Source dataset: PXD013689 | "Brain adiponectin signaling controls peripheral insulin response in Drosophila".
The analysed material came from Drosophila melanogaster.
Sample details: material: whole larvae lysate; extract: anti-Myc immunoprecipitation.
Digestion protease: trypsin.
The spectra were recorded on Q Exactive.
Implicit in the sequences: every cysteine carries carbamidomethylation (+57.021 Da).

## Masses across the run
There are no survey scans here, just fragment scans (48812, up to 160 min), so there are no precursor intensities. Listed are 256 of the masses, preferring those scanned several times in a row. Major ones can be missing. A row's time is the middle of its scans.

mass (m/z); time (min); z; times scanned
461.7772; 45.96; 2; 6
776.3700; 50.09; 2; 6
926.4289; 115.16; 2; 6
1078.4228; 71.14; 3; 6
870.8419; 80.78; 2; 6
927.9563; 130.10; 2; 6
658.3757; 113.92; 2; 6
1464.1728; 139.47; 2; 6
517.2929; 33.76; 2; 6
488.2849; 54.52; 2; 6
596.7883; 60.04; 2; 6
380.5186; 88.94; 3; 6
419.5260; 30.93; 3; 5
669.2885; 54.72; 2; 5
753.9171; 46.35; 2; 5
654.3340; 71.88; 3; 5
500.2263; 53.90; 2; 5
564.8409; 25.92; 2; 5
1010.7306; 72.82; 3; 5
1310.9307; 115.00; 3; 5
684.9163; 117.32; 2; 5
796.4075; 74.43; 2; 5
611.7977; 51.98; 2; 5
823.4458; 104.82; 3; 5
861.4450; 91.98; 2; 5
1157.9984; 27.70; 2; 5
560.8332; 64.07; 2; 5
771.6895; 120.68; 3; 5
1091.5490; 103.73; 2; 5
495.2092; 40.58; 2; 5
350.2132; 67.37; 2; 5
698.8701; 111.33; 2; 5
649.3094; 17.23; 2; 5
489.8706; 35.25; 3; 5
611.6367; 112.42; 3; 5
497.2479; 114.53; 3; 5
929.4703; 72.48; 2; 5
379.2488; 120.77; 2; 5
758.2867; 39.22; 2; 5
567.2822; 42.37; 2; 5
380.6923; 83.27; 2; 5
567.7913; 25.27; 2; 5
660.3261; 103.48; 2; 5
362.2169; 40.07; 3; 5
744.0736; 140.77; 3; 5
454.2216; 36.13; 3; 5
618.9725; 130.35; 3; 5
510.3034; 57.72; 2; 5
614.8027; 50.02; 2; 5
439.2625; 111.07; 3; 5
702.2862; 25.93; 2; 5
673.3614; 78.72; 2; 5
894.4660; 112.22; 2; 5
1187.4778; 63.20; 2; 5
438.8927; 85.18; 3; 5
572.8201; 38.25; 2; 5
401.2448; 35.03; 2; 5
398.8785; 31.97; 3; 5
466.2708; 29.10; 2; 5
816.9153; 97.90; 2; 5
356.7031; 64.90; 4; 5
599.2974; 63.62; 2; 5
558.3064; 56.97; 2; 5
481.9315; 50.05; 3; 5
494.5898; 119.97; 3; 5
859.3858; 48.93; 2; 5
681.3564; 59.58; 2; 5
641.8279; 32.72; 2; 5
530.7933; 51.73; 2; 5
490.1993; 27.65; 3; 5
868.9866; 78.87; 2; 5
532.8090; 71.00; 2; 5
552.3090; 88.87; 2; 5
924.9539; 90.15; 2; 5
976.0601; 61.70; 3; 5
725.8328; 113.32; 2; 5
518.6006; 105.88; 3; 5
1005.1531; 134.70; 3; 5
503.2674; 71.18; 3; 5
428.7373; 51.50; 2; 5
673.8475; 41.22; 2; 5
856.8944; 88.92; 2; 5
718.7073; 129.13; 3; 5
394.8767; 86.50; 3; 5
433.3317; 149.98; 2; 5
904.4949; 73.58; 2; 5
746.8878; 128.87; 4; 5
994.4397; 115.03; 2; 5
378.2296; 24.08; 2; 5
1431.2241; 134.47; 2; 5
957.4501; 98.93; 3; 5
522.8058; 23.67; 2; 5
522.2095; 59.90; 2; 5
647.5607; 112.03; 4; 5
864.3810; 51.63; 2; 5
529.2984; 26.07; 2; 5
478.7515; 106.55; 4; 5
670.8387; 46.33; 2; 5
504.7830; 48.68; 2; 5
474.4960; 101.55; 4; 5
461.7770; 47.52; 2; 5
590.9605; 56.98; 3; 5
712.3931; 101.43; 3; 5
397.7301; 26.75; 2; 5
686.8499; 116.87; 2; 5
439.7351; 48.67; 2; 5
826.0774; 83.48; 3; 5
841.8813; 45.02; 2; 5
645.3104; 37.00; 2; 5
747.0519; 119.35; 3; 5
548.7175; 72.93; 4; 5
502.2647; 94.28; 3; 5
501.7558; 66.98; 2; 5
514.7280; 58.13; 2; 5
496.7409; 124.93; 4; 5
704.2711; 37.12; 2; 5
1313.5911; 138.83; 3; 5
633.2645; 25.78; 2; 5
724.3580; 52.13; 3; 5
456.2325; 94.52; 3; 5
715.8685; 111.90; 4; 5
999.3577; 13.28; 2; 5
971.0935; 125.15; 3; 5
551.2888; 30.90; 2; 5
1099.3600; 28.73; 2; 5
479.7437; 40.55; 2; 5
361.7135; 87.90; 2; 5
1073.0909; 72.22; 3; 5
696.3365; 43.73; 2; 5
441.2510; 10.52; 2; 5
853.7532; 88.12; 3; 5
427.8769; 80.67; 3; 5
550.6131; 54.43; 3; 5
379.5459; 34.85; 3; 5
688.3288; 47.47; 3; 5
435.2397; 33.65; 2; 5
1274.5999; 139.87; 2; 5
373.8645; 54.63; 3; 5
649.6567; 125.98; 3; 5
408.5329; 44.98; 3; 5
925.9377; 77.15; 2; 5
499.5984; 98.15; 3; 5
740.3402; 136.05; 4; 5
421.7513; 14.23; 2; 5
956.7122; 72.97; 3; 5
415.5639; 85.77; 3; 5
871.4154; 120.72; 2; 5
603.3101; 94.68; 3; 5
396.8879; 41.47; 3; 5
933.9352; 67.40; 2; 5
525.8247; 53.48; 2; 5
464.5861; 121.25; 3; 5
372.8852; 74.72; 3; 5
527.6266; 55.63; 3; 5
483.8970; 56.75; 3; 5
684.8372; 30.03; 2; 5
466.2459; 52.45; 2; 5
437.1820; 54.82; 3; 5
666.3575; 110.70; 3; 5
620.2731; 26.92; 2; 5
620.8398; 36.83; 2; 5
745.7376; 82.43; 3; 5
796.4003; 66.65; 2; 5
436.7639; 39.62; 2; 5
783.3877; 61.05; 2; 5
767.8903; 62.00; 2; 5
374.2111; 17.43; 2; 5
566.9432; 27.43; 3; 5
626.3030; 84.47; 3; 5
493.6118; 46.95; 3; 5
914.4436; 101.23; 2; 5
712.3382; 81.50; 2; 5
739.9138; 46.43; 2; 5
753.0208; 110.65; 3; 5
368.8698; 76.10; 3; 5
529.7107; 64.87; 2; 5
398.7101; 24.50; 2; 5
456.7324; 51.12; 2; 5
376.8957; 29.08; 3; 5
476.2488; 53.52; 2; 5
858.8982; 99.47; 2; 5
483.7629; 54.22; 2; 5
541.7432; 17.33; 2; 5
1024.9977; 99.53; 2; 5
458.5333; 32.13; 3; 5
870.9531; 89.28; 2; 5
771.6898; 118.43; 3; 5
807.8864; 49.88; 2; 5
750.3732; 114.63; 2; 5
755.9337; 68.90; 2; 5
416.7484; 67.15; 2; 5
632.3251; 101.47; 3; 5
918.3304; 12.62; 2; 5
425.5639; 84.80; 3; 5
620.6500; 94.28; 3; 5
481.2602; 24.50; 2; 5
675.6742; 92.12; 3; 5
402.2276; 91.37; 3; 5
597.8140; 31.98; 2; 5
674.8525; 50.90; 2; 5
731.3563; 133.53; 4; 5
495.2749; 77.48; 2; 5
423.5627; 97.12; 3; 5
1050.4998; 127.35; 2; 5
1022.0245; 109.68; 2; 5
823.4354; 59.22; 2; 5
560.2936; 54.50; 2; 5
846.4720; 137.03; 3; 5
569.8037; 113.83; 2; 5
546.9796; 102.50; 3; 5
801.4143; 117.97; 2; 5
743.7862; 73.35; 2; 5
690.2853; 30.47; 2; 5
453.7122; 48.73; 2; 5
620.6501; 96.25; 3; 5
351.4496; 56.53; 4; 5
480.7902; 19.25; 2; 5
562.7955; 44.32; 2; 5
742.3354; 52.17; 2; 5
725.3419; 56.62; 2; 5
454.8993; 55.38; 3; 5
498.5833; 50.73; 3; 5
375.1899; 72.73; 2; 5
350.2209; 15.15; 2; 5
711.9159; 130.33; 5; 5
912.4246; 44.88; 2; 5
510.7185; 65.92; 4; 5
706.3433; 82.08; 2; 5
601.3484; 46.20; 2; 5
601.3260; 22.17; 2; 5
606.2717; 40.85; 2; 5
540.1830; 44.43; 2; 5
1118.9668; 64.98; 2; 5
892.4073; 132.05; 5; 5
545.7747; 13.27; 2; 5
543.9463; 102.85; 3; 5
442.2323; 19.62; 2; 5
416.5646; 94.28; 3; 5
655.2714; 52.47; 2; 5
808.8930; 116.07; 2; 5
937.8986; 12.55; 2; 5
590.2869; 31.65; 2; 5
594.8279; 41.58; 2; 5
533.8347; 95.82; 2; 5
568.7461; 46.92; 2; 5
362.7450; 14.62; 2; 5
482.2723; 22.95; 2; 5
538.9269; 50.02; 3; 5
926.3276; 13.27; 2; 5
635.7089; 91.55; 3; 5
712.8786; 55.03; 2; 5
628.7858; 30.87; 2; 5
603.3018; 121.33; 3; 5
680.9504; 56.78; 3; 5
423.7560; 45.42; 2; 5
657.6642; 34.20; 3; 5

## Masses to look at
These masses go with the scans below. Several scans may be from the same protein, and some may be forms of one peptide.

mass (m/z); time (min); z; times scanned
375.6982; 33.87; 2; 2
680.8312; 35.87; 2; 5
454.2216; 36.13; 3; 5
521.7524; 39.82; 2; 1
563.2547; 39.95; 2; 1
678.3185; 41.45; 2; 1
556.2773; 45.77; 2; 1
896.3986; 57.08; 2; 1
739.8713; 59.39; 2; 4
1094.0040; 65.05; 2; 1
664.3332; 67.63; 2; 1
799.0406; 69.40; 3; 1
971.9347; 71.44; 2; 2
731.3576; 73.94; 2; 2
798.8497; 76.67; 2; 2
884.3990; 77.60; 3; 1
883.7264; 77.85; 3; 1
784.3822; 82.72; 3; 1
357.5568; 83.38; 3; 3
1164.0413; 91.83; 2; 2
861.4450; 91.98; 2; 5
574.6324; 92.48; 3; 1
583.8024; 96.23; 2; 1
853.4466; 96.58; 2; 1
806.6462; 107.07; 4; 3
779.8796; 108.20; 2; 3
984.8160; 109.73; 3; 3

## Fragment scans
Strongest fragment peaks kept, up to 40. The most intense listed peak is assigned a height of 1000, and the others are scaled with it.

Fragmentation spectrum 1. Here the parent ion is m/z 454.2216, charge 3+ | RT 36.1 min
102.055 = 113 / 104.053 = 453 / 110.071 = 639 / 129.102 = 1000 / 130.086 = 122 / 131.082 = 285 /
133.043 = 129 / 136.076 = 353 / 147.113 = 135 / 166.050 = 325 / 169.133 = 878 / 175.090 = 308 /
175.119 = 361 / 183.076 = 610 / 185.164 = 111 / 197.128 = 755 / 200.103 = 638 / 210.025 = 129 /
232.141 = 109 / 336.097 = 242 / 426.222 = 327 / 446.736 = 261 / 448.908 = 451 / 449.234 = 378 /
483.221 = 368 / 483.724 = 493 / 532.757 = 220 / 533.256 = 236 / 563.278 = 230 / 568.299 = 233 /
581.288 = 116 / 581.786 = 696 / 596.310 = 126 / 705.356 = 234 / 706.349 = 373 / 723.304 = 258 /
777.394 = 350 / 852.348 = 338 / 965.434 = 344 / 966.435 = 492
Rank 1: AQPVIECHGHGR (firm)
Ion assignments: 102.055 (E immonium), 110.071 (H immonium), 133.043 (C(cam) immonium), 175.119 (y1), 183.076 (b2-NH3), 200.103 (b2), 232.141 (y2), 426.222 (y4), 483.221 (y8 2+), 532.757 (y9 2+), 533.256 (y9 2+ isotope), 563.278 (y5), 581.288 (y10 2+), 723.304 (y6), 852.348 (y7), 965.434 (y8)

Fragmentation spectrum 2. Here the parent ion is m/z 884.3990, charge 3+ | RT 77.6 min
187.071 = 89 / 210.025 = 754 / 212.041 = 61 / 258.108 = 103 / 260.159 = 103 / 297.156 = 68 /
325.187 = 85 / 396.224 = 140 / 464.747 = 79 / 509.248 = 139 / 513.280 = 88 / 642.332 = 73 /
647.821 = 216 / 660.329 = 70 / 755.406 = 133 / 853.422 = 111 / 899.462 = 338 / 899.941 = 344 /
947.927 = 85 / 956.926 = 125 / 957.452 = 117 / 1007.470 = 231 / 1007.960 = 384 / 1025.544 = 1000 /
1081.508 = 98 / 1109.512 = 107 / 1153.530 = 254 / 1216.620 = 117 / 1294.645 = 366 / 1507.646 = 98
Rank 1: ADASSGFTDGSASSNPSGSLKTDGNYR selected as M+2 (good)
Ion assignments: 187.071 (b2), 258.108 (b3), 509.248 (y4), 647.821 (y12 2+), 853.422 (y7), 947.927 (y19-H2O 2+), 956.926 (y19 2+), 1007.470 (y20 2+), 1109.512 (y22 2+), 1294.645 (y12)

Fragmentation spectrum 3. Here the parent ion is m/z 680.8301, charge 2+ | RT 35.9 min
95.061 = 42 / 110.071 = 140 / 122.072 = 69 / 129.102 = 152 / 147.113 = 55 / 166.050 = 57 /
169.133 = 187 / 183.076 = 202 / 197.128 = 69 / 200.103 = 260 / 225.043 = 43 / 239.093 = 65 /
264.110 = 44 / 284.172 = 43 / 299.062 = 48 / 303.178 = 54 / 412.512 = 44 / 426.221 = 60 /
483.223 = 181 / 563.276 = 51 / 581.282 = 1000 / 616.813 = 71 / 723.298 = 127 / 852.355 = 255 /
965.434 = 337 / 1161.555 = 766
The same neutral mass as scan 1, in a different charge state and at about the same time. Shared peaks include that scan's b2, y4, y5, y6, y7, y8, y8 2+ and y10 2+.
Rank 1: AQPVIECHGHGR (firm)
Ion assignments: 110.071 (H immonium), 169.133 (int. PV-CO), 183.076 (b2-NH3), 197.128 (int. PV), 200.103 (b2), 426.221 (y4), 483.223 (y8 2+), 563.276 (y5), 581.282 (y10 2+), 723.298 (y6), 852.355 (y7), 965.434 (y8), 1161.555 (y10)

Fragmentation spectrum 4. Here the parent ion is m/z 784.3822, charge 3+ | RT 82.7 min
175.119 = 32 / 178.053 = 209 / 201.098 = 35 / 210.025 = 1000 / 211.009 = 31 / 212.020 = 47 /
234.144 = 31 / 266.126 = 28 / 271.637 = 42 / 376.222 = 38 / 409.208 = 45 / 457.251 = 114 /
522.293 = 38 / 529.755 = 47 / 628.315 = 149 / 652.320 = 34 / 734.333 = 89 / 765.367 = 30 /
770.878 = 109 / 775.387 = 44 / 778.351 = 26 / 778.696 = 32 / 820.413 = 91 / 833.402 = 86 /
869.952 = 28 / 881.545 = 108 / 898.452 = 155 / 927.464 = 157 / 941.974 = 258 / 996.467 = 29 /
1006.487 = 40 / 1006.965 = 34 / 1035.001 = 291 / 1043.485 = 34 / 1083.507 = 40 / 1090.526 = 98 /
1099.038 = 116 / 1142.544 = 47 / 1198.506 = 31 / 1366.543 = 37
Rank 1: GPQGESGVVGLDGRN[Deamidated]GQIGDQGPR (firm)
Ion assignments: 175.119 (y1), 457.251 (y4), 628.315 (y12 2+), 770.878 (y15 2+), 778.696 (precursor-NH3 3+), 820.413 (y16 2+), 869.952 (y17 2+), 898.452 (y18 2+), 927.464 (y9), 941.974 (y19 2+), 1006.487 (y20 2+), 1035.001 (y21 2+), 1090.526 (y22-NH3 2+), 1099.038 (y22 2+)

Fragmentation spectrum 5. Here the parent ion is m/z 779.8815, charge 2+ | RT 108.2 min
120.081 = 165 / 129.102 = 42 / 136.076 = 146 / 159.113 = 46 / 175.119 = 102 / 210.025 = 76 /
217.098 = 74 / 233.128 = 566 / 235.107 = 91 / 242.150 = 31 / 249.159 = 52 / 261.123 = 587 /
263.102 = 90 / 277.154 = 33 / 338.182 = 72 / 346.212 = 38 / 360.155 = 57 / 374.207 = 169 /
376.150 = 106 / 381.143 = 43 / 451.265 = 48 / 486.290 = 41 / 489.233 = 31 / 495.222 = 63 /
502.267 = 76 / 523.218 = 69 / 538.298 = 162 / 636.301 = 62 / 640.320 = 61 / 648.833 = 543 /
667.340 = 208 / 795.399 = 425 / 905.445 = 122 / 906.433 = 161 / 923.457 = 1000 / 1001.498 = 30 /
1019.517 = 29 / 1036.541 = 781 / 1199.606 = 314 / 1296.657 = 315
Rank 1: FDPYIQQESLYR (firm)
Ion assignments: 120.081 (F immonium), 136.076 (Y immonium), 175.119 (y1), 233.128 (int. PY-CO), 235.107 (a2), 242.150 (int. IQ), 249.159 (int. YI-CO), 261.123 (int. PY), 263.102 (b2), 277.154 (int. YI), 338.182 (y2), 360.155 (b3), 374.207 (int. PYI), 376.150 (int. DPY), 451.265 (y3), 489.233 (int. DPYI), 495.222 (a4), 502.267 (int. PYIQ), 523.218 (b4), 538.298 (y4), 636.301 (b5), 640.320 (y10-NH3 2+), 648.833 (y10 2+), 667.340 (y5), 795.399 (y6), 905.445 (y7-H2O), 906.433 (y7-NH3), 923.457 (y7), 1019.517 (y8-NH3), 1036.541 (y8), 1199.606 (y9), 1296.657 (y10)

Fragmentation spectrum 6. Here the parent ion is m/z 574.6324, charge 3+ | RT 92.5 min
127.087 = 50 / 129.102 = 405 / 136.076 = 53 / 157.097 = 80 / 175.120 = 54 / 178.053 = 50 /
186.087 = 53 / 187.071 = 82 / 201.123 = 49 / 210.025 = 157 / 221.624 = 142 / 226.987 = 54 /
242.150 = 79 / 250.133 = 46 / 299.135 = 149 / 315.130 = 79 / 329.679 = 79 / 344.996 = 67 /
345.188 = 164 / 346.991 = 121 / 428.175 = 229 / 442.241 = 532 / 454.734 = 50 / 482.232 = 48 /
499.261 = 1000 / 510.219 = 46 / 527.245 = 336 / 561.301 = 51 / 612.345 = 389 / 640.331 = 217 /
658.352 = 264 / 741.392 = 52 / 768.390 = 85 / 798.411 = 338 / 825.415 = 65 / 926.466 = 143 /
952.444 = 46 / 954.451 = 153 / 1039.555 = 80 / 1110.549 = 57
Rank 1: GVP[Oxidation]GQEVIQGEIGPP[Oxidation]GR (fair)
Ion assignments: 129.102 (a2), 157.097 (b2), 175.120 (y1), 186.087 (int. GQ), 187.071 (int. GE), 221.624 (y4 2+), 242.150 (a3), 250.133 (y5 2+), 299.135 (int. P[Oxidation]GQ), 315.130 (int. GQE), 345.188 (y3), 428.175 (int. P[Oxidation]GQE), 442.241 (y4), 454.734 (y9-H2O 2+), 482.232 (y5-NH3), 499.261 (y5), 527.245 (int. P[Oxidation]GQEV), 561.301 (y11-NH3 2+), 612.345 (y6), 640.331 (int. P[Oxidation]GQEVI), 741.392 (y7), 798.411 (y8), 926.466 (y9), 1039.555 (y10), 1110.549 (b11)

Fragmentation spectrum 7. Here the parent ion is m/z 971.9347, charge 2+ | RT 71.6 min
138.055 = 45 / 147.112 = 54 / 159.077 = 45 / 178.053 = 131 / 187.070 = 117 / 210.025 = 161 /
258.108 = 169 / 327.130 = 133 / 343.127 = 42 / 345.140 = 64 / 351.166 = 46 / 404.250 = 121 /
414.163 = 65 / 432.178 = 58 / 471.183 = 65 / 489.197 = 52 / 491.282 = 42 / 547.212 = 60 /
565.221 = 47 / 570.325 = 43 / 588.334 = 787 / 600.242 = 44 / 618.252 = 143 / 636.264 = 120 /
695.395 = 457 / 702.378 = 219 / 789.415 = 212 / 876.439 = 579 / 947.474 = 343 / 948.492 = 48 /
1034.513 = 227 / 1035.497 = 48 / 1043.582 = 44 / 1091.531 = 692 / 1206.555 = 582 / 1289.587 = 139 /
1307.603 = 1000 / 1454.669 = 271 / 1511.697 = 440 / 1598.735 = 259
Rank 1: ADASSGFTDGSASSNPSGSLK (firm)
Ion assignments: 147.112 (y1), 159.077 (a2), 187.070 (b2), 258.108 (b3), 327.130 (b4-H2O), 345.140 (b4), 404.250 (y4), 414.163 (b5-H2O), 432.178 (b5), 471.183 (b6-H2O), 489.197 (b6), 491.282 (y5), 570.325 (y6-H2O), 588.334 (y6), 618.252 (b7-H2O), 636.264 (b7), 702.378 (y7), 789.415 (y8), 876.439 (y9), 947.474 (y10), 1034.513 (y11), 1091.531 (y12), 1206.555 (y13), 1289.587 (y14-H2O), 1307.603 (y14), 1454.669 (y15), 1511.697 (y16), 1598.735 (y17)

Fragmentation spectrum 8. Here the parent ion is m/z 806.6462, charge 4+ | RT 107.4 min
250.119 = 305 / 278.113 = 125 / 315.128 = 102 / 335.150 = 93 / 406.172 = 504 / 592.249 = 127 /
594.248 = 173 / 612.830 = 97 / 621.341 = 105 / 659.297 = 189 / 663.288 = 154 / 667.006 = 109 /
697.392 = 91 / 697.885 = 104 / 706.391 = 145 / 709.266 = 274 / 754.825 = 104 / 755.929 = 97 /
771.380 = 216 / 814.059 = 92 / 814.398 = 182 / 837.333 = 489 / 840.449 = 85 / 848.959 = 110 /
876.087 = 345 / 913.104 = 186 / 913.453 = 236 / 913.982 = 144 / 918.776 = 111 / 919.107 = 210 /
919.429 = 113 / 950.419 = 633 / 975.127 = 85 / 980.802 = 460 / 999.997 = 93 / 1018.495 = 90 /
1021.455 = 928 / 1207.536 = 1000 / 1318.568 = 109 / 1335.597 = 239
Rank 1: GLIGEQGEQGEQGDEGEVGIP[Oxidation]GRLENLRDR (speculative)
Ion assignments: 315.128 (int. GEQ), 612.830 (y10-NH3 2+), 621.341 (y10 2+), 697.392 (y12-H2O 2+), 697.885 (y12-NH3 2+), 706.391 (y12 2+), 755.929 (y13 2+), 771.380 (y21 3+), 814.059 (y22 3+), 814.398 (y22 3+ isotope), 840.449 (y15-NH3 2+), 848.959 (y15 2+), 876.087 (y24 3+), 918.776 (y25 3+), 919.107 (y25 3+ isotope), 980.802 (y27 3+), 1018.495 (y28 3+)

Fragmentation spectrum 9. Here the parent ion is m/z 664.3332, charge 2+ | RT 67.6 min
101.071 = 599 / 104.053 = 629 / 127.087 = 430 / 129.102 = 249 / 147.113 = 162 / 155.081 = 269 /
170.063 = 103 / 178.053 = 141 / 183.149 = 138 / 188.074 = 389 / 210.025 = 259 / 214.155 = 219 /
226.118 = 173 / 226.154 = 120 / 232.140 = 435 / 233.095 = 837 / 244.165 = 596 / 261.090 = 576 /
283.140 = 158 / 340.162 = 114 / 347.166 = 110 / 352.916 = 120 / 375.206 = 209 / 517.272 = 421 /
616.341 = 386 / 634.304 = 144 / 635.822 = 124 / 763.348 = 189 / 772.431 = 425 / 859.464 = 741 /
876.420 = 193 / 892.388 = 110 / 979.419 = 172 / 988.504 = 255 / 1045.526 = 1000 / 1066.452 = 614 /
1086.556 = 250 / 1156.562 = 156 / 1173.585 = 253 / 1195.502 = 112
Rank 1: GPQGESGVVGLDGR (firm)
Ion assignments: 101.071 (Q immonium), 127.087 (a2), 155.081 (b2), 226.118 (int. PQ), 232.140 (y2), 283.140 (b3), 340.162 (b4), 347.166 (y3), 517.272 (y5), 616.341 (y6), 635.822 (y13 2+), 772.431 (y8), 859.464 (y9), 988.504 (y10), 1045.526 (y11), 1156.562 (y12-NH3), 1173.585 (y12)
Looks chimeric with: MESSEEMQMPK [z=2] - 147.113 (y1), 244.165 (y2), 261.090 (b2), 375.206 (y3), 634.304 (y5), 763.348 (y6), 892.388 (y7), 979.419 (y8), 1066.452 (y9), 1195.502 (y10)

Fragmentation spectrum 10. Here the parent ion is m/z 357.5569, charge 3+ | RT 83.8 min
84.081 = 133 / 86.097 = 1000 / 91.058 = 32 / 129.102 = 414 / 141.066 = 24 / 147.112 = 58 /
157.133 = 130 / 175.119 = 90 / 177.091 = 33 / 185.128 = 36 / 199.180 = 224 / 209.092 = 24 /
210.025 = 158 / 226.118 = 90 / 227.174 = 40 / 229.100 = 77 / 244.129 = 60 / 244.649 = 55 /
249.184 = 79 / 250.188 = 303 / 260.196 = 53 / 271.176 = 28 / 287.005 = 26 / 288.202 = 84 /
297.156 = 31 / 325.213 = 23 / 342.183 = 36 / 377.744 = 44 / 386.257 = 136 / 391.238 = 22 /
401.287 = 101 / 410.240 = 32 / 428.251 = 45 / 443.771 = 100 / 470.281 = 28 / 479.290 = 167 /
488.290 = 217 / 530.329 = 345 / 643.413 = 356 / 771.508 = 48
Rank 1: LADKLEIIR (firm)
Ion assignments: 84.081 (K-NH3 immonium), 86.097 (L/I immonium), 157.133 (a2), 175.119 (y1), 185.128 (b2), 199.180 (int. II-CO), 227.174 (int. II), 244.129 (int. DK), 288.202 (y2), 377.744 (y6-NH3 2+), 386.257 (y6 2+), 401.287 (y3), 410.240 (b4-H2O), 428.251 (b4), 443.771 (y7 2+), 470.281 (y8-H2O 2+), 479.290 (y8 2+), 530.329 (y4), 643.413 (y5), 771.508 (y6)

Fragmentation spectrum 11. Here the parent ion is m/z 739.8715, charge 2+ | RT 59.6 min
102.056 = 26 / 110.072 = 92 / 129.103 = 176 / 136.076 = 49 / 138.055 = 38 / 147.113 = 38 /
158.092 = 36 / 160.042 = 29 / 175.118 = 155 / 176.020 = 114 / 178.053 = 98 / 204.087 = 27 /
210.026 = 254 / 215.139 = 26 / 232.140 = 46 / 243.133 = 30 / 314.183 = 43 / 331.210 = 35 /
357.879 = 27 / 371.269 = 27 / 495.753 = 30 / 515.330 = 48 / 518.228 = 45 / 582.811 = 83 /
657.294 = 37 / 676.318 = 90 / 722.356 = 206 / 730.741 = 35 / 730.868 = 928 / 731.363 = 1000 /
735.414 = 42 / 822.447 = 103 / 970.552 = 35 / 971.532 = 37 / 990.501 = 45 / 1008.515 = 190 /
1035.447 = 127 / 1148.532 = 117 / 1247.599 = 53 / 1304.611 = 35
Rank 1: QGERGESGYAIVGR (firm)
Ion assignments: 102.056 (E immonium), 136.076 (Y immonium), 158.092 (a2), 175.118 (y1), 232.140 (y2), 314.183 (y3-NH3), 331.210 (y3), 495.753 (y10-H2O 2+), 515.330 (y5), 518.228 (b10 2+), 582.811 (y11 2+), 657.294 (b6), 730.868 (precursor-H2O 2+), 731.363 (precursor-NH3 2+), 735.414 (y7), 822.447 (y8), 990.501 (y10-H2O), 1008.515 (y10), 1035.447 (b10), 1148.532 (b11), 1247.599 (b12), 1304.611 (b13)

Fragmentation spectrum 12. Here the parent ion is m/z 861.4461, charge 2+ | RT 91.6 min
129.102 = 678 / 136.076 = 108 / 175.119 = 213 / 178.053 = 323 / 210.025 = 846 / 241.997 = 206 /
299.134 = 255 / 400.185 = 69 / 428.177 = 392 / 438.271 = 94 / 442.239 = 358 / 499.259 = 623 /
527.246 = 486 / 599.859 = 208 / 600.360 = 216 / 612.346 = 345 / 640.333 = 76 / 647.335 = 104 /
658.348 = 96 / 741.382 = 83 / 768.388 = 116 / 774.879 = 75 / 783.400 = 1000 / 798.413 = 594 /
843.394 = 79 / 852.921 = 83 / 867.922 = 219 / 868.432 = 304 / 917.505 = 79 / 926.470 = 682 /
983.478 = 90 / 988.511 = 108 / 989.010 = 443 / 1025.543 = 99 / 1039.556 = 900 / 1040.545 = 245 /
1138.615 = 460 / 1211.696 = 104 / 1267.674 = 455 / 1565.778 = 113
Rank 1: GVP[Oxidation]GQEVIQGEIGPP[Oxidation]GR (fair)
Ion assignments: 129.102 (a2), 175.119 (y1), 299.134 (int. P[Oxidation]GQ), 428.177 (int. P[Oxidation]GQE), 442.239 (y4), 499.259 (y5), 527.246 (int. P[Oxidation]GQEV), 612.346 (y6), 640.333 (int. P[Oxidation]GQEVI), 741.382 (y7), 774.879 (y15-NH3 2+), 783.400 (y15 2+), 798.413 (y8), 852.921 (precursor-NH3 2+), 926.470 (y9), 1039.556 (y10), 1138.615 (y11), 1267.674 (y12), 1565.778 (y15)

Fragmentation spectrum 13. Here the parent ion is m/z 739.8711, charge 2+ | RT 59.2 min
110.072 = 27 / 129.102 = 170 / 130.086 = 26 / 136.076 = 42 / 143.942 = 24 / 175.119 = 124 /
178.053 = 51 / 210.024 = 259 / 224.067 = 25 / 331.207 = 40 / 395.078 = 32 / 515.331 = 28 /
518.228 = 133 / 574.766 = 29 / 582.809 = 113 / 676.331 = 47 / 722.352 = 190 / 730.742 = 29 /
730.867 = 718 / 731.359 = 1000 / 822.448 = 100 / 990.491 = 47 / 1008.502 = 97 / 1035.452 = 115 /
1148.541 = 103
Same precursor as scan 11 and at about the same time. Shared peaks include that scan's b10 2+, b11, y1, y3, y5, y8, y10 and y11 2+.
Rank 1: QGERGESGYAIVGR (firm)
Ion assignments: 136.076 (Y immonium), 175.119 (y1), 331.207 (y3), 515.331 (y5), 518.228 (b10 2+), 574.766 (b11 2+), 582.809 (y11 2+), 730.867 (precursor-H2O 2+), 731.359 (precursor-NH3 2+), 822.448 (y8), 990.491 (y10-H2O), 1008.502 (y10), 1035.452 (b10), 1148.541 (b11)

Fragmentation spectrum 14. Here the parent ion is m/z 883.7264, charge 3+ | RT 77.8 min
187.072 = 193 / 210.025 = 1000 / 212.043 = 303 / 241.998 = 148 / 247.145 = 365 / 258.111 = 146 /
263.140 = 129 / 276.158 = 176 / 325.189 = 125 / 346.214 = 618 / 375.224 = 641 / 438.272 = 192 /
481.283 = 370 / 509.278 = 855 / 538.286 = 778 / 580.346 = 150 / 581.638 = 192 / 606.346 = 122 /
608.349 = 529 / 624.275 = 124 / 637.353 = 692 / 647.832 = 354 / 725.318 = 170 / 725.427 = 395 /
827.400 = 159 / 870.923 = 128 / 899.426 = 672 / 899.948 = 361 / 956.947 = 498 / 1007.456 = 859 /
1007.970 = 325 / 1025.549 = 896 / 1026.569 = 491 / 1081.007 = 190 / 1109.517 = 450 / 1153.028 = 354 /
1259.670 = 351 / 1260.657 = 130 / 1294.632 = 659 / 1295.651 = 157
Against scan 7, the neutral mass is about 706.30 Da heavier. Recurring here: scan 7's b2 and b3. Moved by the same mass: scan 7's y6 to 1294.632 (y12 here).
Rank 1: ADASSGFTDGSASSNPSGSLKTDGNYR (firm)
Ion assignments: 187.072 (b2), 258.111 (b3), 624.275 (y5), 647.832 (y12 2+), 725.318 (y6), 827.400 (y16 2+), 870.923 (y17 2+), 899.426 (y18 2+), 956.947 (y19 2+), 1007.456 (y20 2+), 1081.007 (y21 2+), 1109.517 (y22 2+), 1153.028 (y23 2+), 1294.632 (y12)

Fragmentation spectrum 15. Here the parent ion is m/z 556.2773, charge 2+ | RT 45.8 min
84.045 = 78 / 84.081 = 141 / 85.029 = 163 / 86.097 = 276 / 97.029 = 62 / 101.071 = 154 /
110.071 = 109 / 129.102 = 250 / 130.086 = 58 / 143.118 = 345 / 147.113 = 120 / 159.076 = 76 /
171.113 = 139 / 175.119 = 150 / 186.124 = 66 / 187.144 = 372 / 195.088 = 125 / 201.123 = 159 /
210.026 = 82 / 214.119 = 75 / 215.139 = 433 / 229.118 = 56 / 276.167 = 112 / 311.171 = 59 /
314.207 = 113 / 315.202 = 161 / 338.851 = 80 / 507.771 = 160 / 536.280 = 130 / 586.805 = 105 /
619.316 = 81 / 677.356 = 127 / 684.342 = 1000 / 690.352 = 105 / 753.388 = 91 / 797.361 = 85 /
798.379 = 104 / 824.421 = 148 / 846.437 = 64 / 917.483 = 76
Rank 1: unknown

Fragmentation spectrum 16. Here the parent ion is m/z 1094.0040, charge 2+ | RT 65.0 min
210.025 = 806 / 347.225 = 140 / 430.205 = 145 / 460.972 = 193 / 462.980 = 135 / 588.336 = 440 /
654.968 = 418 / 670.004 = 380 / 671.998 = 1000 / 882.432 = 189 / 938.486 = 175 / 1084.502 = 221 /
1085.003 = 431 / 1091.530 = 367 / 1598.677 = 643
Rank 1: SRADASSGFTDGSASSNPSGSLK selected as M+1 (tentative)
Ion assignments: 347.225 (y3), 430.205 (b4), 588.336 (y6), 1084.502 (precursor-H2O 2+), 1085.003 (precursor-NH3 2+), 1091.530 (y12), 1598.677 (b17)

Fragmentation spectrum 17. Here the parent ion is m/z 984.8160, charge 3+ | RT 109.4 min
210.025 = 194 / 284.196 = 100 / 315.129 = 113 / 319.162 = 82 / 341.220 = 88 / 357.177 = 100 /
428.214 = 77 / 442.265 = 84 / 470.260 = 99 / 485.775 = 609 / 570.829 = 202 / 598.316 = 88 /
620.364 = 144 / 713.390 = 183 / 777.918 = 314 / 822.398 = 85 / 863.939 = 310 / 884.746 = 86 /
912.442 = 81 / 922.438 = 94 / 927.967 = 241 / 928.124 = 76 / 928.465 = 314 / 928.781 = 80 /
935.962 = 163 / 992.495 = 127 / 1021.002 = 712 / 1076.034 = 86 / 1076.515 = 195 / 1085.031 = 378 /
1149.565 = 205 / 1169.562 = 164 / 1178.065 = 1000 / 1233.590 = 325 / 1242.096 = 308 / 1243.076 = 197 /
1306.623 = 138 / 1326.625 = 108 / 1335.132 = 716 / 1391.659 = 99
Rank 1: GLIGEQGEQGEQGDEGEVGIP[Oxidation]GRLENLR (fair)
Ion assignments: 284.196 (b3), 315.129 (int. GEQ), 341.220 (b4), 357.177 (int. LEN), 428.214 (int. IGEQ), 442.265 (a5), 470.260 (b5), 485.775 (y8 2+), 570.829 (y10 2+), 598.316 (b6), 620.364 (y11 2+), 713.390 (y13 2+), 777.918 (y14 2+), 863.939 (y16 2+), 912.442 (b9), 927.967 (y17 2+), 928.465 (y17 2+ isotope), 992.495 (y18 2+), 1021.002 (y19 2+), 1076.034 (y20-H2O 2+), 1076.515 (y20-NH3 2+), 1085.031 (y20 2+), 1149.565 (y21 2+), 1169.562 (y22-NH3 2+), 1178.065 (y22 2+), 1233.590 (y23-NH3 2+), 1242.096 (y23 2+), 1306.623 (y24 2+), 1326.625 (y25-NH3 2+), 1335.132 (y25 2+), 1391.659 (y26 2+)

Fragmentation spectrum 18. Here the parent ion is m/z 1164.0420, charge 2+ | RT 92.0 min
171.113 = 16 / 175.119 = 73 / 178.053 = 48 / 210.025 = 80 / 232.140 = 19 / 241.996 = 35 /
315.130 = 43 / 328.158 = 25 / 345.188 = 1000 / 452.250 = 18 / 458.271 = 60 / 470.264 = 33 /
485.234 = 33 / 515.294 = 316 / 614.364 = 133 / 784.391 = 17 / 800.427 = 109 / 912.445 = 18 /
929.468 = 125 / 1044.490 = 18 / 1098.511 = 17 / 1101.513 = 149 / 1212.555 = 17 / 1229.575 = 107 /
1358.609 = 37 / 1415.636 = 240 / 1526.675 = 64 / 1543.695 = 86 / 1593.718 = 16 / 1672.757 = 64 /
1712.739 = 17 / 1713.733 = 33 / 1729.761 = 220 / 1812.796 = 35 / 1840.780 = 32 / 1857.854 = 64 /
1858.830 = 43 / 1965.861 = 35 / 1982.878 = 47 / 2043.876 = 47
Rank 1: GLIGEQGEQGEQGDEGEVGIP[Oxidation]GR (good)
Ion assignments: 171.113 (b2), 175.119 (y1), 232.140 (y2), 315.130 (int. GEQ), 328.158 (y3-NH3), 345.188 (y3), 452.250 (b5-H2O), 458.271 (y4), 470.264 (b5), 515.294 (y5), 614.364 (y6), 784.391 (b8), 800.427 (y8), 912.445 (b9), 929.468 (y9), 1044.490 (y10), 1098.511 (b11), 1101.513 (y11), 1212.555 (y12-NH3), 1229.575 (y12), 1358.609 (y13), 1415.636 (y14), 1526.675 (y15-NH3), 1543.695 (y15), 1672.757 (y16), 1712.739 (y17-NH3), 1713.733 (b17), 1729.761 (y17), 1812.796 (b18), 1840.780 (y18-NH3), 1857.854 (y18), 1965.861 (b20-NH3), 1982.878 (b20), 2043.876 (y20)

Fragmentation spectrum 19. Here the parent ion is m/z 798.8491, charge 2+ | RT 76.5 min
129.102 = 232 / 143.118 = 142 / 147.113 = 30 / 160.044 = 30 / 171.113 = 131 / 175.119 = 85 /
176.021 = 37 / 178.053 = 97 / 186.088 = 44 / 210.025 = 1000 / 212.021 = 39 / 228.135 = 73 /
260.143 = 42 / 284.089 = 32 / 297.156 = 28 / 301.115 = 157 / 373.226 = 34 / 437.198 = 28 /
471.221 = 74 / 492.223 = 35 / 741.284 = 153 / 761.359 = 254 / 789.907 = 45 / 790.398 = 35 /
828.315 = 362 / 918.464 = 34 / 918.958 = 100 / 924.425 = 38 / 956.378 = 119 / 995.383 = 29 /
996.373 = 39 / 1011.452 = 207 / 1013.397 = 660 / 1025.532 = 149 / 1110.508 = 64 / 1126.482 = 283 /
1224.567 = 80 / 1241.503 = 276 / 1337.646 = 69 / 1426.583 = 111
Rank 1: AVGQDLGQSGSCMMR (firm)
Ion assignments: 143.118 (a2), 171.113 (b2), 175.119 (y1), 186.088 (int. GQ), 228.135 (b3), 301.115 (int. GQD), 437.198 (y3), 471.221 (b5), 741.284 (y6), 828.315 (y7), 956.378 (y8), 995.383 (y9-H2O), 996.373 (y9-NH3), 1013.397 (y9), 1126.482 (y10), 1241.503 (y11), 1426.583 (y13)

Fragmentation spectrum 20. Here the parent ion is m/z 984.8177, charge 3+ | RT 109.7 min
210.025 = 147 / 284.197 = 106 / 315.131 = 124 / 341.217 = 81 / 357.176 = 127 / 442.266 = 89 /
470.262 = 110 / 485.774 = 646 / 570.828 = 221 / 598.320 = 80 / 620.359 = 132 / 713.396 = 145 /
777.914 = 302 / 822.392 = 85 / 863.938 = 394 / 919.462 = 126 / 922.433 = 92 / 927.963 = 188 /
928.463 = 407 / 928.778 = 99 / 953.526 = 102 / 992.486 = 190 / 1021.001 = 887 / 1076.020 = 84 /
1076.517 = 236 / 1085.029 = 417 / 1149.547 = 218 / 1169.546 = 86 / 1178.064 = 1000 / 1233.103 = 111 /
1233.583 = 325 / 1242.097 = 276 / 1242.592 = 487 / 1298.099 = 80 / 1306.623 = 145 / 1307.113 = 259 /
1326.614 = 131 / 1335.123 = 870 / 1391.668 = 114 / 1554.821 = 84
Rank 1: GLIGEQGEQGEQGDEGEVGIP[Oxidation]GRLENLR (fair)
Ion assignments: 284.197 (b3), 315.131 (int. GEQ), 341.217 (b4), 357.176 (int. LEN), 442.266 (a5), 470.262 (b5), 485.774 (y8 2+), 570.828 (y10 2+), 598.320 (b6), 620.359 (y11 2+), 713.396 (y13 2+), 777.914 (y14 2+), 863.938 (y16 2+), 919.462 (y17-NH3 2+), 927.963 (y17 2+), 928.463 (y17 2+ isotope), 953.526 (y8-NH3), 992.486 (y18 2+), 1021.001 (y19 2+), 1076.020 (y20-H2O 2+), 1076.517 (y20-NH3 2+), 1085.029 (y20 2+), 1149.547 (y21 2+), 1169.546 (y22-NH3 2+), 1178.064 (y22 2+), 1233.583 (y23-NH3 2+), 1242.097 (y23 2+), 1242.592 (y23 2+ isotope), 1298.099 (y24-NH3 2+), 1306.623 (y24 2+), 1326.614 (y25-NH3 2+), 1335.123 (y25 2+), 1391.668 (y26 2+), 1554.821 (y14)

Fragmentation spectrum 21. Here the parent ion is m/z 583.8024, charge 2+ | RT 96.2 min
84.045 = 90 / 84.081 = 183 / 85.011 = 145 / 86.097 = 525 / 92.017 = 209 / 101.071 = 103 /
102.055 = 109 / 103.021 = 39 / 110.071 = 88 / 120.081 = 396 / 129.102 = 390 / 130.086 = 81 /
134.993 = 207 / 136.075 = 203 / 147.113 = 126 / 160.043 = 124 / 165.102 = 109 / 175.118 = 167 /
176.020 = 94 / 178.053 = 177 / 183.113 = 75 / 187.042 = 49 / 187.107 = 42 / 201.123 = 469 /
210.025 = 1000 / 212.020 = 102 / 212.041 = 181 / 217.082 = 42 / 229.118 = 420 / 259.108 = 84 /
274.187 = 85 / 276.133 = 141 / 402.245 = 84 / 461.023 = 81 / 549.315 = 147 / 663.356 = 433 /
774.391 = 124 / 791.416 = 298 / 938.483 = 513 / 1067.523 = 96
Rank 1: VEFQNFQVR (firm)
Ion assignments: 84.045 (E-H2O immonium), 101.071 (Q immonium), 102.055 (E immonium), 120.081 (F immonium), 175.118 (y1), 201.123 (a2), 229.118 (b2), 274.187 (y2), 276.133 (int. FQ), 402.245 (y3), 549.315 (y4), 663.356 (y5), 774.391 (y6-NH3), 791.416 (y6), 938.483 (y7), 1067.523 (y8)

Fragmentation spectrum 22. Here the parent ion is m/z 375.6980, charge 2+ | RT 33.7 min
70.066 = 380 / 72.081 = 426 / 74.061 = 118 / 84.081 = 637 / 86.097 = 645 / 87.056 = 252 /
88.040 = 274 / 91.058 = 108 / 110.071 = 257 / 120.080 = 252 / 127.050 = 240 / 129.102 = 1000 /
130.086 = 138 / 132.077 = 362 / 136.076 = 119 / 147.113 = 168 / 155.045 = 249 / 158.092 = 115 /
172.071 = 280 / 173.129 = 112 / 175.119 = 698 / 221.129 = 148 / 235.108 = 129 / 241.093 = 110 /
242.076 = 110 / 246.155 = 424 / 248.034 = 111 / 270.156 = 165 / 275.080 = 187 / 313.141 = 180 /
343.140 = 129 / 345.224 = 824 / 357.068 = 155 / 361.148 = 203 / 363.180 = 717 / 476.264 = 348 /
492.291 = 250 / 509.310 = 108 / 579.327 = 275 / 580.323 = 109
Rank 1: GNSFVAR (firm)
Ion assignments: 72.081 (V immonium), 87.056 (N immonium), 120.080 (F immonium), 155.045 (b2-NH3), 158.092 (y1-NH3), 172.071 (b2), 175.119 (y1), 241.093 (b3-H2O), 242.076 (b3-NH3), 246.155 (y2), 345.224 (y3), 492.291 (y4), 579.327 (y5)

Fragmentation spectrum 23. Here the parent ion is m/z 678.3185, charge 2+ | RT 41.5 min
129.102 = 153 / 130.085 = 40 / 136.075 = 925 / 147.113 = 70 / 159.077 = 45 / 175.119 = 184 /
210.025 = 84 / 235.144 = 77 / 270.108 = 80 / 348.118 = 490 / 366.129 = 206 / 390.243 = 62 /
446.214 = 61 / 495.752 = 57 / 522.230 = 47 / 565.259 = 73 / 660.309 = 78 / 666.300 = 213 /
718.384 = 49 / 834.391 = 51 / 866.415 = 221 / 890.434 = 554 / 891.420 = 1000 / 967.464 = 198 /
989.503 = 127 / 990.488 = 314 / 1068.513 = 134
Rank 1: ASETTSLTSSSER (firm)
Ion assignments: 159.077 (b2), 175.119 (y1), 270.108 (b3-H2O), 565.259 (y5), 666.300 (y6), 866.415 (y8), 967.464 (y9), 1068.513 (y10)

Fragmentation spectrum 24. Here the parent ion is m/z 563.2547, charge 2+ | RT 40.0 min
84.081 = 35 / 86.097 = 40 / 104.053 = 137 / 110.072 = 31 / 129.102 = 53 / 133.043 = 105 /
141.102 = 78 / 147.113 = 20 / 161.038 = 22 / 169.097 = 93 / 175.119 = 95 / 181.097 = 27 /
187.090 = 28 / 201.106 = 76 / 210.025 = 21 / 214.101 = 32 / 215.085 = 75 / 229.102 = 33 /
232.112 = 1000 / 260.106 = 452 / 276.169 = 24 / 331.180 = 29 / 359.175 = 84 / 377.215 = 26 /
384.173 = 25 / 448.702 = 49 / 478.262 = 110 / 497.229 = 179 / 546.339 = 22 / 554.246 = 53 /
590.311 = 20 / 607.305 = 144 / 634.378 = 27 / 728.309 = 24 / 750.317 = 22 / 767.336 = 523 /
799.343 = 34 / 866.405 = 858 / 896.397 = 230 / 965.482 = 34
Rank 1: CVVCETTTR (firm)
Ion assignments: 133.043 (a1), 175.119 (y1), 232.112 (a2), 260.106 (b2), 276.169 (y2), 331.180 (a3), 359.175 (b3), 377.215 (y3), 384.173 (y6 2+), 478.262 (y4), 554.246 (precursor-H2O 2+), 607.305 (y5), 750.317 (y6-NH3), 767.336 (y6), 866.405 (y7), 965.482 (y8)

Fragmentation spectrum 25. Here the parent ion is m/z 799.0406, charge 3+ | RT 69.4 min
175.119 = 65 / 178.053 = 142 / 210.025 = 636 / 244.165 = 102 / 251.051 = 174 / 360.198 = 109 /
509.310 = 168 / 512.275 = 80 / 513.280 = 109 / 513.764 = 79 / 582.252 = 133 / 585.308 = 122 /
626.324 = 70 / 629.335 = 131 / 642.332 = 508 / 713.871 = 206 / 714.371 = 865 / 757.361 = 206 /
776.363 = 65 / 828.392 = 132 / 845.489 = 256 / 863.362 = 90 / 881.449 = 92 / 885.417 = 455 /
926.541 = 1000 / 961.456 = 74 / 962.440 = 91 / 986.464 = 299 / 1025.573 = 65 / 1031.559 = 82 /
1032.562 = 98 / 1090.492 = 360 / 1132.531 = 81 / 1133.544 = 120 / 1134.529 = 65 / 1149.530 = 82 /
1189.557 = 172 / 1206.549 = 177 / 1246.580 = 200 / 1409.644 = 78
Rank 1: GAVGYRGDQGEVGYTGADGPQGQR (firm)
Ion assignments: 175.119 (y1), 360.198 (y3), 585.308 (y5), 642.332 (y6), 757.361 (y7), 776.363 (b8), 828.392 (y8), 885.417 (y9), 961.456 (b10), 986.464 (y10), 1090.492 (b11), 1149.530 (y11), 1189.557 (b12), 1206.549 (y12), 1246.580 (b13), 1409.644 (b14)

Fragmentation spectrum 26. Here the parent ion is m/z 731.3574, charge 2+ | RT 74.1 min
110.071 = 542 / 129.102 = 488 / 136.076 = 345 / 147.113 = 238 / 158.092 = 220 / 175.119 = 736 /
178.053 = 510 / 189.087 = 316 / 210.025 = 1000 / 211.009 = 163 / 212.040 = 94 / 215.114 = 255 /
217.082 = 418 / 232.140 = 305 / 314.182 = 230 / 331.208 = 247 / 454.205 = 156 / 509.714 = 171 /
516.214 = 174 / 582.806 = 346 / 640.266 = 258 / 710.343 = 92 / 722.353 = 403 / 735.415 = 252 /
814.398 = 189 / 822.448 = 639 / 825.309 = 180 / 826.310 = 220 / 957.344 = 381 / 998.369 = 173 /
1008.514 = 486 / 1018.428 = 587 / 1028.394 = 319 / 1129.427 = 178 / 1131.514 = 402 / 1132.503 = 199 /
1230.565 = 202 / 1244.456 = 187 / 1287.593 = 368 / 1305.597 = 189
Compared with scan 13, this peptide measures about 17.03 Da lighter. The peaks in common include scan 13's y1, y3, y8, y10 and y11 2+. Moved by the same mass, divided by the ion's charge: scan 13's b10 to 1018.428, b10 2+ to 509.714, b11 to 1131.514.
Rank 1: [Gln->pyro-Glu]-QGERGESGYAIVGR (firm)
Ion assignments: 136.076 (Y immonium), 158.092 (y1-NH3), 175.119 (y1), 189.087 (int. ES-CO), 215.114 (y2-NH3), 217.082 (int. ES), 232.140 (y2), 314.182 (y3-NH3), 331.208 (y3), 454.205 (b4), 509.714 (b10 2+), 582.806 (y11 2+), 640.266 (b6), 722.353 (precursor-H2O 2+), 735.415 (y7), 822.448 (y8), 1008.514 (y10), 1018.428 (b10), 1131.514 (b11), 1230.565 (b12), 1287.593 (b13)

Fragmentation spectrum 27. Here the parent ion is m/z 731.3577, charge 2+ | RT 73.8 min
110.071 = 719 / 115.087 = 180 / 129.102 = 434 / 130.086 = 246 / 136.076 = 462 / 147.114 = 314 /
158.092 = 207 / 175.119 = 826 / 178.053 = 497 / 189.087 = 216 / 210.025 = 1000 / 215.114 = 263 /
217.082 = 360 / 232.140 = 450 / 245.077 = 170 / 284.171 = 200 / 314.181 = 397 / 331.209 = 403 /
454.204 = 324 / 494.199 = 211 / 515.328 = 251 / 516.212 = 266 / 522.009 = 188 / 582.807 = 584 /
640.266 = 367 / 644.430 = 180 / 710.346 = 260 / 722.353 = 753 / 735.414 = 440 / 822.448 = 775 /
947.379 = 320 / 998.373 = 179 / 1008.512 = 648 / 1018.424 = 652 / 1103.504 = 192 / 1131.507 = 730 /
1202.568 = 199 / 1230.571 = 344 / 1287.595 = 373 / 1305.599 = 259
The same precursor as scan 26 and at about the same time. Shared peaks include scan 26's b13, y1, y2, y3, y7, y8, y10 and y11 2+.
Rank 1: [Gln->pyro-Glu]-QGERGESGYAIVGR (firm)
Ion assignments: 136.076 (Y immonium), 158.092 (y1-NH3), 175.119 (y1), 189.087 (int. ES-CO), 215.114 (y2-NH3), 217.082 (int. ES), 232.140 (y2), 314.181 (y3-NH3), 331.209 (y3), 454.204 (b4), 494.199 (b5-NH3), 515.328 (y5), 582.807 (y11 2+), 640.266 (b6), 722.353 (precursor-H2O 2+), 735.414 (y7), 822.448 (y8), 947.379 (b9), 1008.512 (y10), 1018.424 (b10), 1103.504 (a11), 1131.507 (b11), 1230.571 (b12), 1287.595 (b13)

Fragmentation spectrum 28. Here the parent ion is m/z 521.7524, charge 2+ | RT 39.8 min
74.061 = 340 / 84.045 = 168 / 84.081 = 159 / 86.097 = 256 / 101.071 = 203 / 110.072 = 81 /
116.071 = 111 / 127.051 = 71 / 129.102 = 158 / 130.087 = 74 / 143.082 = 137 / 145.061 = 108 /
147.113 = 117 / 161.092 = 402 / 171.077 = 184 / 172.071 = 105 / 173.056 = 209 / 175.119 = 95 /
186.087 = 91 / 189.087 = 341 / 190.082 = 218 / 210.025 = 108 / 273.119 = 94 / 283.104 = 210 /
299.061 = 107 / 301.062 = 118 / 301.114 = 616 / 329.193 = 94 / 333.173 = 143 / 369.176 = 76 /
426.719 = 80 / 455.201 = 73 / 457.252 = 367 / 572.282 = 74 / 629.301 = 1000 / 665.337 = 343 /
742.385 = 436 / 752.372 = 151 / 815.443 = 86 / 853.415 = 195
Rank 1: N[Deamidated]GQIGDQGPR (good)
Ion assignments: 84.045 (Q-NH3 immonium), 86.097 (L/I immonium), 101.071 (Q immonium), 145.061 (a2), 173.056 (b2), 175.119 (y1), 186.087 (int. GQ), 273.119 (a3), 283.104 (b3-H2O), 301.114 (b3), 329.193 (y3), 426.719 (y8-H2O 2+), 457.252 (y4), 572.282 (y5), 629.301 (y6), 742.385 (y7), 853.415 (y8-NH3)

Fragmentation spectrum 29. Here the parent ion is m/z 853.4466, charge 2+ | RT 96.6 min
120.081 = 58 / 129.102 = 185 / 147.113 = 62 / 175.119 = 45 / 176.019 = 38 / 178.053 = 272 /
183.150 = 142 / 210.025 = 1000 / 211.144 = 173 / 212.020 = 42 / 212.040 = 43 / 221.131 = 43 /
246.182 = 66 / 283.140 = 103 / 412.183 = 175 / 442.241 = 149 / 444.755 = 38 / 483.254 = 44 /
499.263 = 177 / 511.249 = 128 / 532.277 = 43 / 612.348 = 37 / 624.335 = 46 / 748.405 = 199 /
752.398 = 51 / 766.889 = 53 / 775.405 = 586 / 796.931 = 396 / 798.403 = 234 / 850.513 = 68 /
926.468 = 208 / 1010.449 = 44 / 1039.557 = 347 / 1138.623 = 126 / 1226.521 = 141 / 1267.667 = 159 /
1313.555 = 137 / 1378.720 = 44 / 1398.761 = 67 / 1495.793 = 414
Rank 1: GVPGQEVIQGEIGPP[Oxidation]GR (fair)
Ion assignments: 129.102 (a2), 175.119 (y1), 283.140 (int. PGQ), 412.183 (int. PGQE), 442.241 (y4), 499.263 (y5), 511.249 (int. PGQEV), 612.348 (y6), 624.335 (int. PGQEVI), 766.889 (y15-NH3 2+), 775.405 (y15 2+), 798.403 (y8), 926.468 (y9), 1039.557 (y10), 1138.623 (y11), 1267.667 (y12)

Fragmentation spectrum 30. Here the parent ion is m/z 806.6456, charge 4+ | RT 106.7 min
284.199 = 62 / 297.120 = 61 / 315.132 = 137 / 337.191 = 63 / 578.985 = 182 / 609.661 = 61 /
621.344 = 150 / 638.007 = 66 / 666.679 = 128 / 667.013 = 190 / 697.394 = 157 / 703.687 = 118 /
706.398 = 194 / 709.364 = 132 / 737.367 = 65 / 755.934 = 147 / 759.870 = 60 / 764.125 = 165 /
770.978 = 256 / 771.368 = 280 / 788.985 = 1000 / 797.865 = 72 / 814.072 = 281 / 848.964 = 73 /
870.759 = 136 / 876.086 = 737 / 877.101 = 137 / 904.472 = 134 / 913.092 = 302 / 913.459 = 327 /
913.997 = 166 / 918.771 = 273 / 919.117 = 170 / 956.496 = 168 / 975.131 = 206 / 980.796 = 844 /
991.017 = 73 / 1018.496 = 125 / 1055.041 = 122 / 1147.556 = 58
Rank 1: GLIGEQGEQGEQGDEGEVGIP[Oxidation]GRLENLRDR (speculative)
Ion assignments: 284.199 (b3), 297.120 (int. GEQ-H2O), 315.132 (int. GEQ), 337.191 (y5 2+), 621.344 (y10 2+), 666.679 (y18 3+), 667.013 (y18 3+ isotope), 697.394 (y12-H2O 2+), 706.398 (y12 2+), 709.364 (y19 3+), 755.934 (y13 2+), 764.125 (y28 4+), 814.072 (y22 3+), 848.964 (y15 2+), 876.086 (y24 3+), 904.472 (y16-H2O 2+), 918.771 (y25 3+), 980.796 (y27 3+), 1018.496 (y28 3+), 1055.041 (y19-NH3 2+), 1147.556 (y21-H2O 2+)

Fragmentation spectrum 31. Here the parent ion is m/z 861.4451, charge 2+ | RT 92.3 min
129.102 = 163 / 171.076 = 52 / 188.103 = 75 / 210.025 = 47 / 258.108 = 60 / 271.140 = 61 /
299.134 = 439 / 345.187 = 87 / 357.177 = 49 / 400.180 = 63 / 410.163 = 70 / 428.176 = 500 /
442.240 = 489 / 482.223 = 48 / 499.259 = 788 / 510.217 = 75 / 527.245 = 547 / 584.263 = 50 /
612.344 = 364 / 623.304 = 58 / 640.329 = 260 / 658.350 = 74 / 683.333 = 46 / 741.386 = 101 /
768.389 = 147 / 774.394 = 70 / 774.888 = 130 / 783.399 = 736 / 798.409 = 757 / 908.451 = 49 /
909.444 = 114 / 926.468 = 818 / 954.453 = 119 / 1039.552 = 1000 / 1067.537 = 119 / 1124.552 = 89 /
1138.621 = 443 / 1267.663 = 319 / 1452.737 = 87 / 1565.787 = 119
Rank 1: GVP[Oxidation]GQEVIQGEIGPP[Oxidation]GR (fair)
Ion assignments: 129.102 (a2), 171.076 (int. P[Oxidation]G), 258.108 (int. QE), 299.134 (int. P[Oxidation]GQ), 345.187 (y3), 357.177 (int. QEV), 428.176 (int. P[Oxidation]GQE), 442.240 (y4), 499.259 (y5), 527.245 (int. P[Oxidation]GQEV), 584.263 (b6), 612.344 (y6), 640.329 (int. P[Oxidation]GQEVI), 683.333 (b7), 741.386 (y7), 774.394 (y15-H2O 2+), 774.888 (y15-NH3 2+), 783.399 (y15 2+), 798.409 (y8), 908.451 (y9-H2O), 909.444 (y9-NH3), 926.468 (y9), 1039.552 (y10), 1138.621 (y11), 1267.663 (y12), 1452.737 (y14), 1565.787 (y15)

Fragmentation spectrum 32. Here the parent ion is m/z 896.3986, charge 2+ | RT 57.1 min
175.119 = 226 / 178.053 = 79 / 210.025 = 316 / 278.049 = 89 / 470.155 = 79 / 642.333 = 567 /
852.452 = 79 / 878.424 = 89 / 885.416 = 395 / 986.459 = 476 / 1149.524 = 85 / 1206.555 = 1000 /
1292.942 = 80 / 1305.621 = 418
Relative to scan 25, the neutral mass is about 603.32 Da lighter. Recurring here: that scan's y1, y6, y9, y10, y11 and y12.
Rank 1: GDQGEVGYTGADGPQGQR (good)
Ion assignments: 175.119 (y1), 470.155 (b5-NH3), 642.333 (y6), 885.416 (y9), 986.459 (y10), 1149.524 (y11), 1206.555 (y12), 1305.621 (y13)

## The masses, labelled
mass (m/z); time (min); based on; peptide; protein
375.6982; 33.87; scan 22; GNSFVAR; vkg
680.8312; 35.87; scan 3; AQPVIECHGHGR; vkg
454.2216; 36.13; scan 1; AQPVIECHGHGR; vkg
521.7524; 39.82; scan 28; N[Deamidated]GQIGDQGPR; vkg
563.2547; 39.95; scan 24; CVVCETTTR; vkg
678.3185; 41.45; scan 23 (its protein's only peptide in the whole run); ASETTSLTSSSER; Uncharacterized protein, isoform F (Q2PDY3) (rests on one peptide)
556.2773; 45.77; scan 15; unassigned; -
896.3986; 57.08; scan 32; GDQGEVGYTGADGPQGQR; vkg
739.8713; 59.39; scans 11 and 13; QGERGESGYAIVGR; vkg
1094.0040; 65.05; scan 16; SRADASSGFTDGSASSNPSGSLK selected as M+1 (uncertain); vkg, if the peptide is right
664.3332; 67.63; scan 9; GPQGESGVVGLDGR; vkg
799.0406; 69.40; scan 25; GAVGYRGDQGEVGYTGADGPQGQR; vkg
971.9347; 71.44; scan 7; ADASSGFTDGSASSNPSGSLK; vkg
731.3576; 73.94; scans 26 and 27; [Gln->pyro-Glu]-QGERGESGYAIVGR; vkg
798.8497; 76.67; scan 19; AVGQDLGQSGSCMMR; vkg
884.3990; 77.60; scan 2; ADASSGFTDGSASSNPSGSLKTDGNYR selected as M+2; vkg
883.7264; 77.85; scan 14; ADASSGFTDGSASSNPSGSLKTDGNYR; vkg
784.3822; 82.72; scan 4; GPQGESGVVGLDGRN[Deamidated]GQIGDQGPR; vkg
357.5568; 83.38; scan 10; LADKLEIIR; mRpL33
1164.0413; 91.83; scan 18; GLIGEQGEQGEQGDEGEVGIP[Oxidation]GR; vkg
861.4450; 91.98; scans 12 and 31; GVP[Oxidation]GQEVIQGEIGPP[Oxidation]GR (uncertain); vkg, if the peptide is right
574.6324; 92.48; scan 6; GVP[Oxidation]GQEVIQGEIGPP[Oxidation]GR (uncertain); vkg, if the peptide is right
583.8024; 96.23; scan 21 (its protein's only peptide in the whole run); VEFQNFQVR; MRP (rests on one peptide)
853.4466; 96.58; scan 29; GVPGQEVIQGEIGPP[Oxidation]GR (uncertain); vkg, if the peptide is right
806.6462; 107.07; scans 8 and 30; GLIGEQGEQGEQGDEGEVGIP[Oxidation]GRLENLRDR (only a guess); vkg, if the peptide is right
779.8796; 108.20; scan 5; FDPYIQQESLYR; mRpL33
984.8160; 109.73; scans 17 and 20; GLIGEQGEQGEQGDEGEVGIP[Oxidation]GRLENLR (uncertain); vkg, if the peptide is right

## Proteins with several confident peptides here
- Scans 1, 2, 3, 4, 7, 9, 11, 13, 14, 18, 19, 22, 24, 25, 26, 27, 28 and 32: 13 peptides of Viking, isoform A (vkg, Q9VMV5). These scans cover residues 1130-1176, 1338-1351, 1457-1480, 1552-1566, 1618-1626, 1680-1691, 1738-1744 and 1750-1776 of its 1940 residues. Scans 6, 8, 12, 16, 17, 20, 29, 30 and 31 may belong here too.
- Scans 5 and 10: 2 peptides of Large ribosomal subunit protein bL33m (mRpL33, Q9W4L1). These scans cover residues 36-56 of its 64 residues.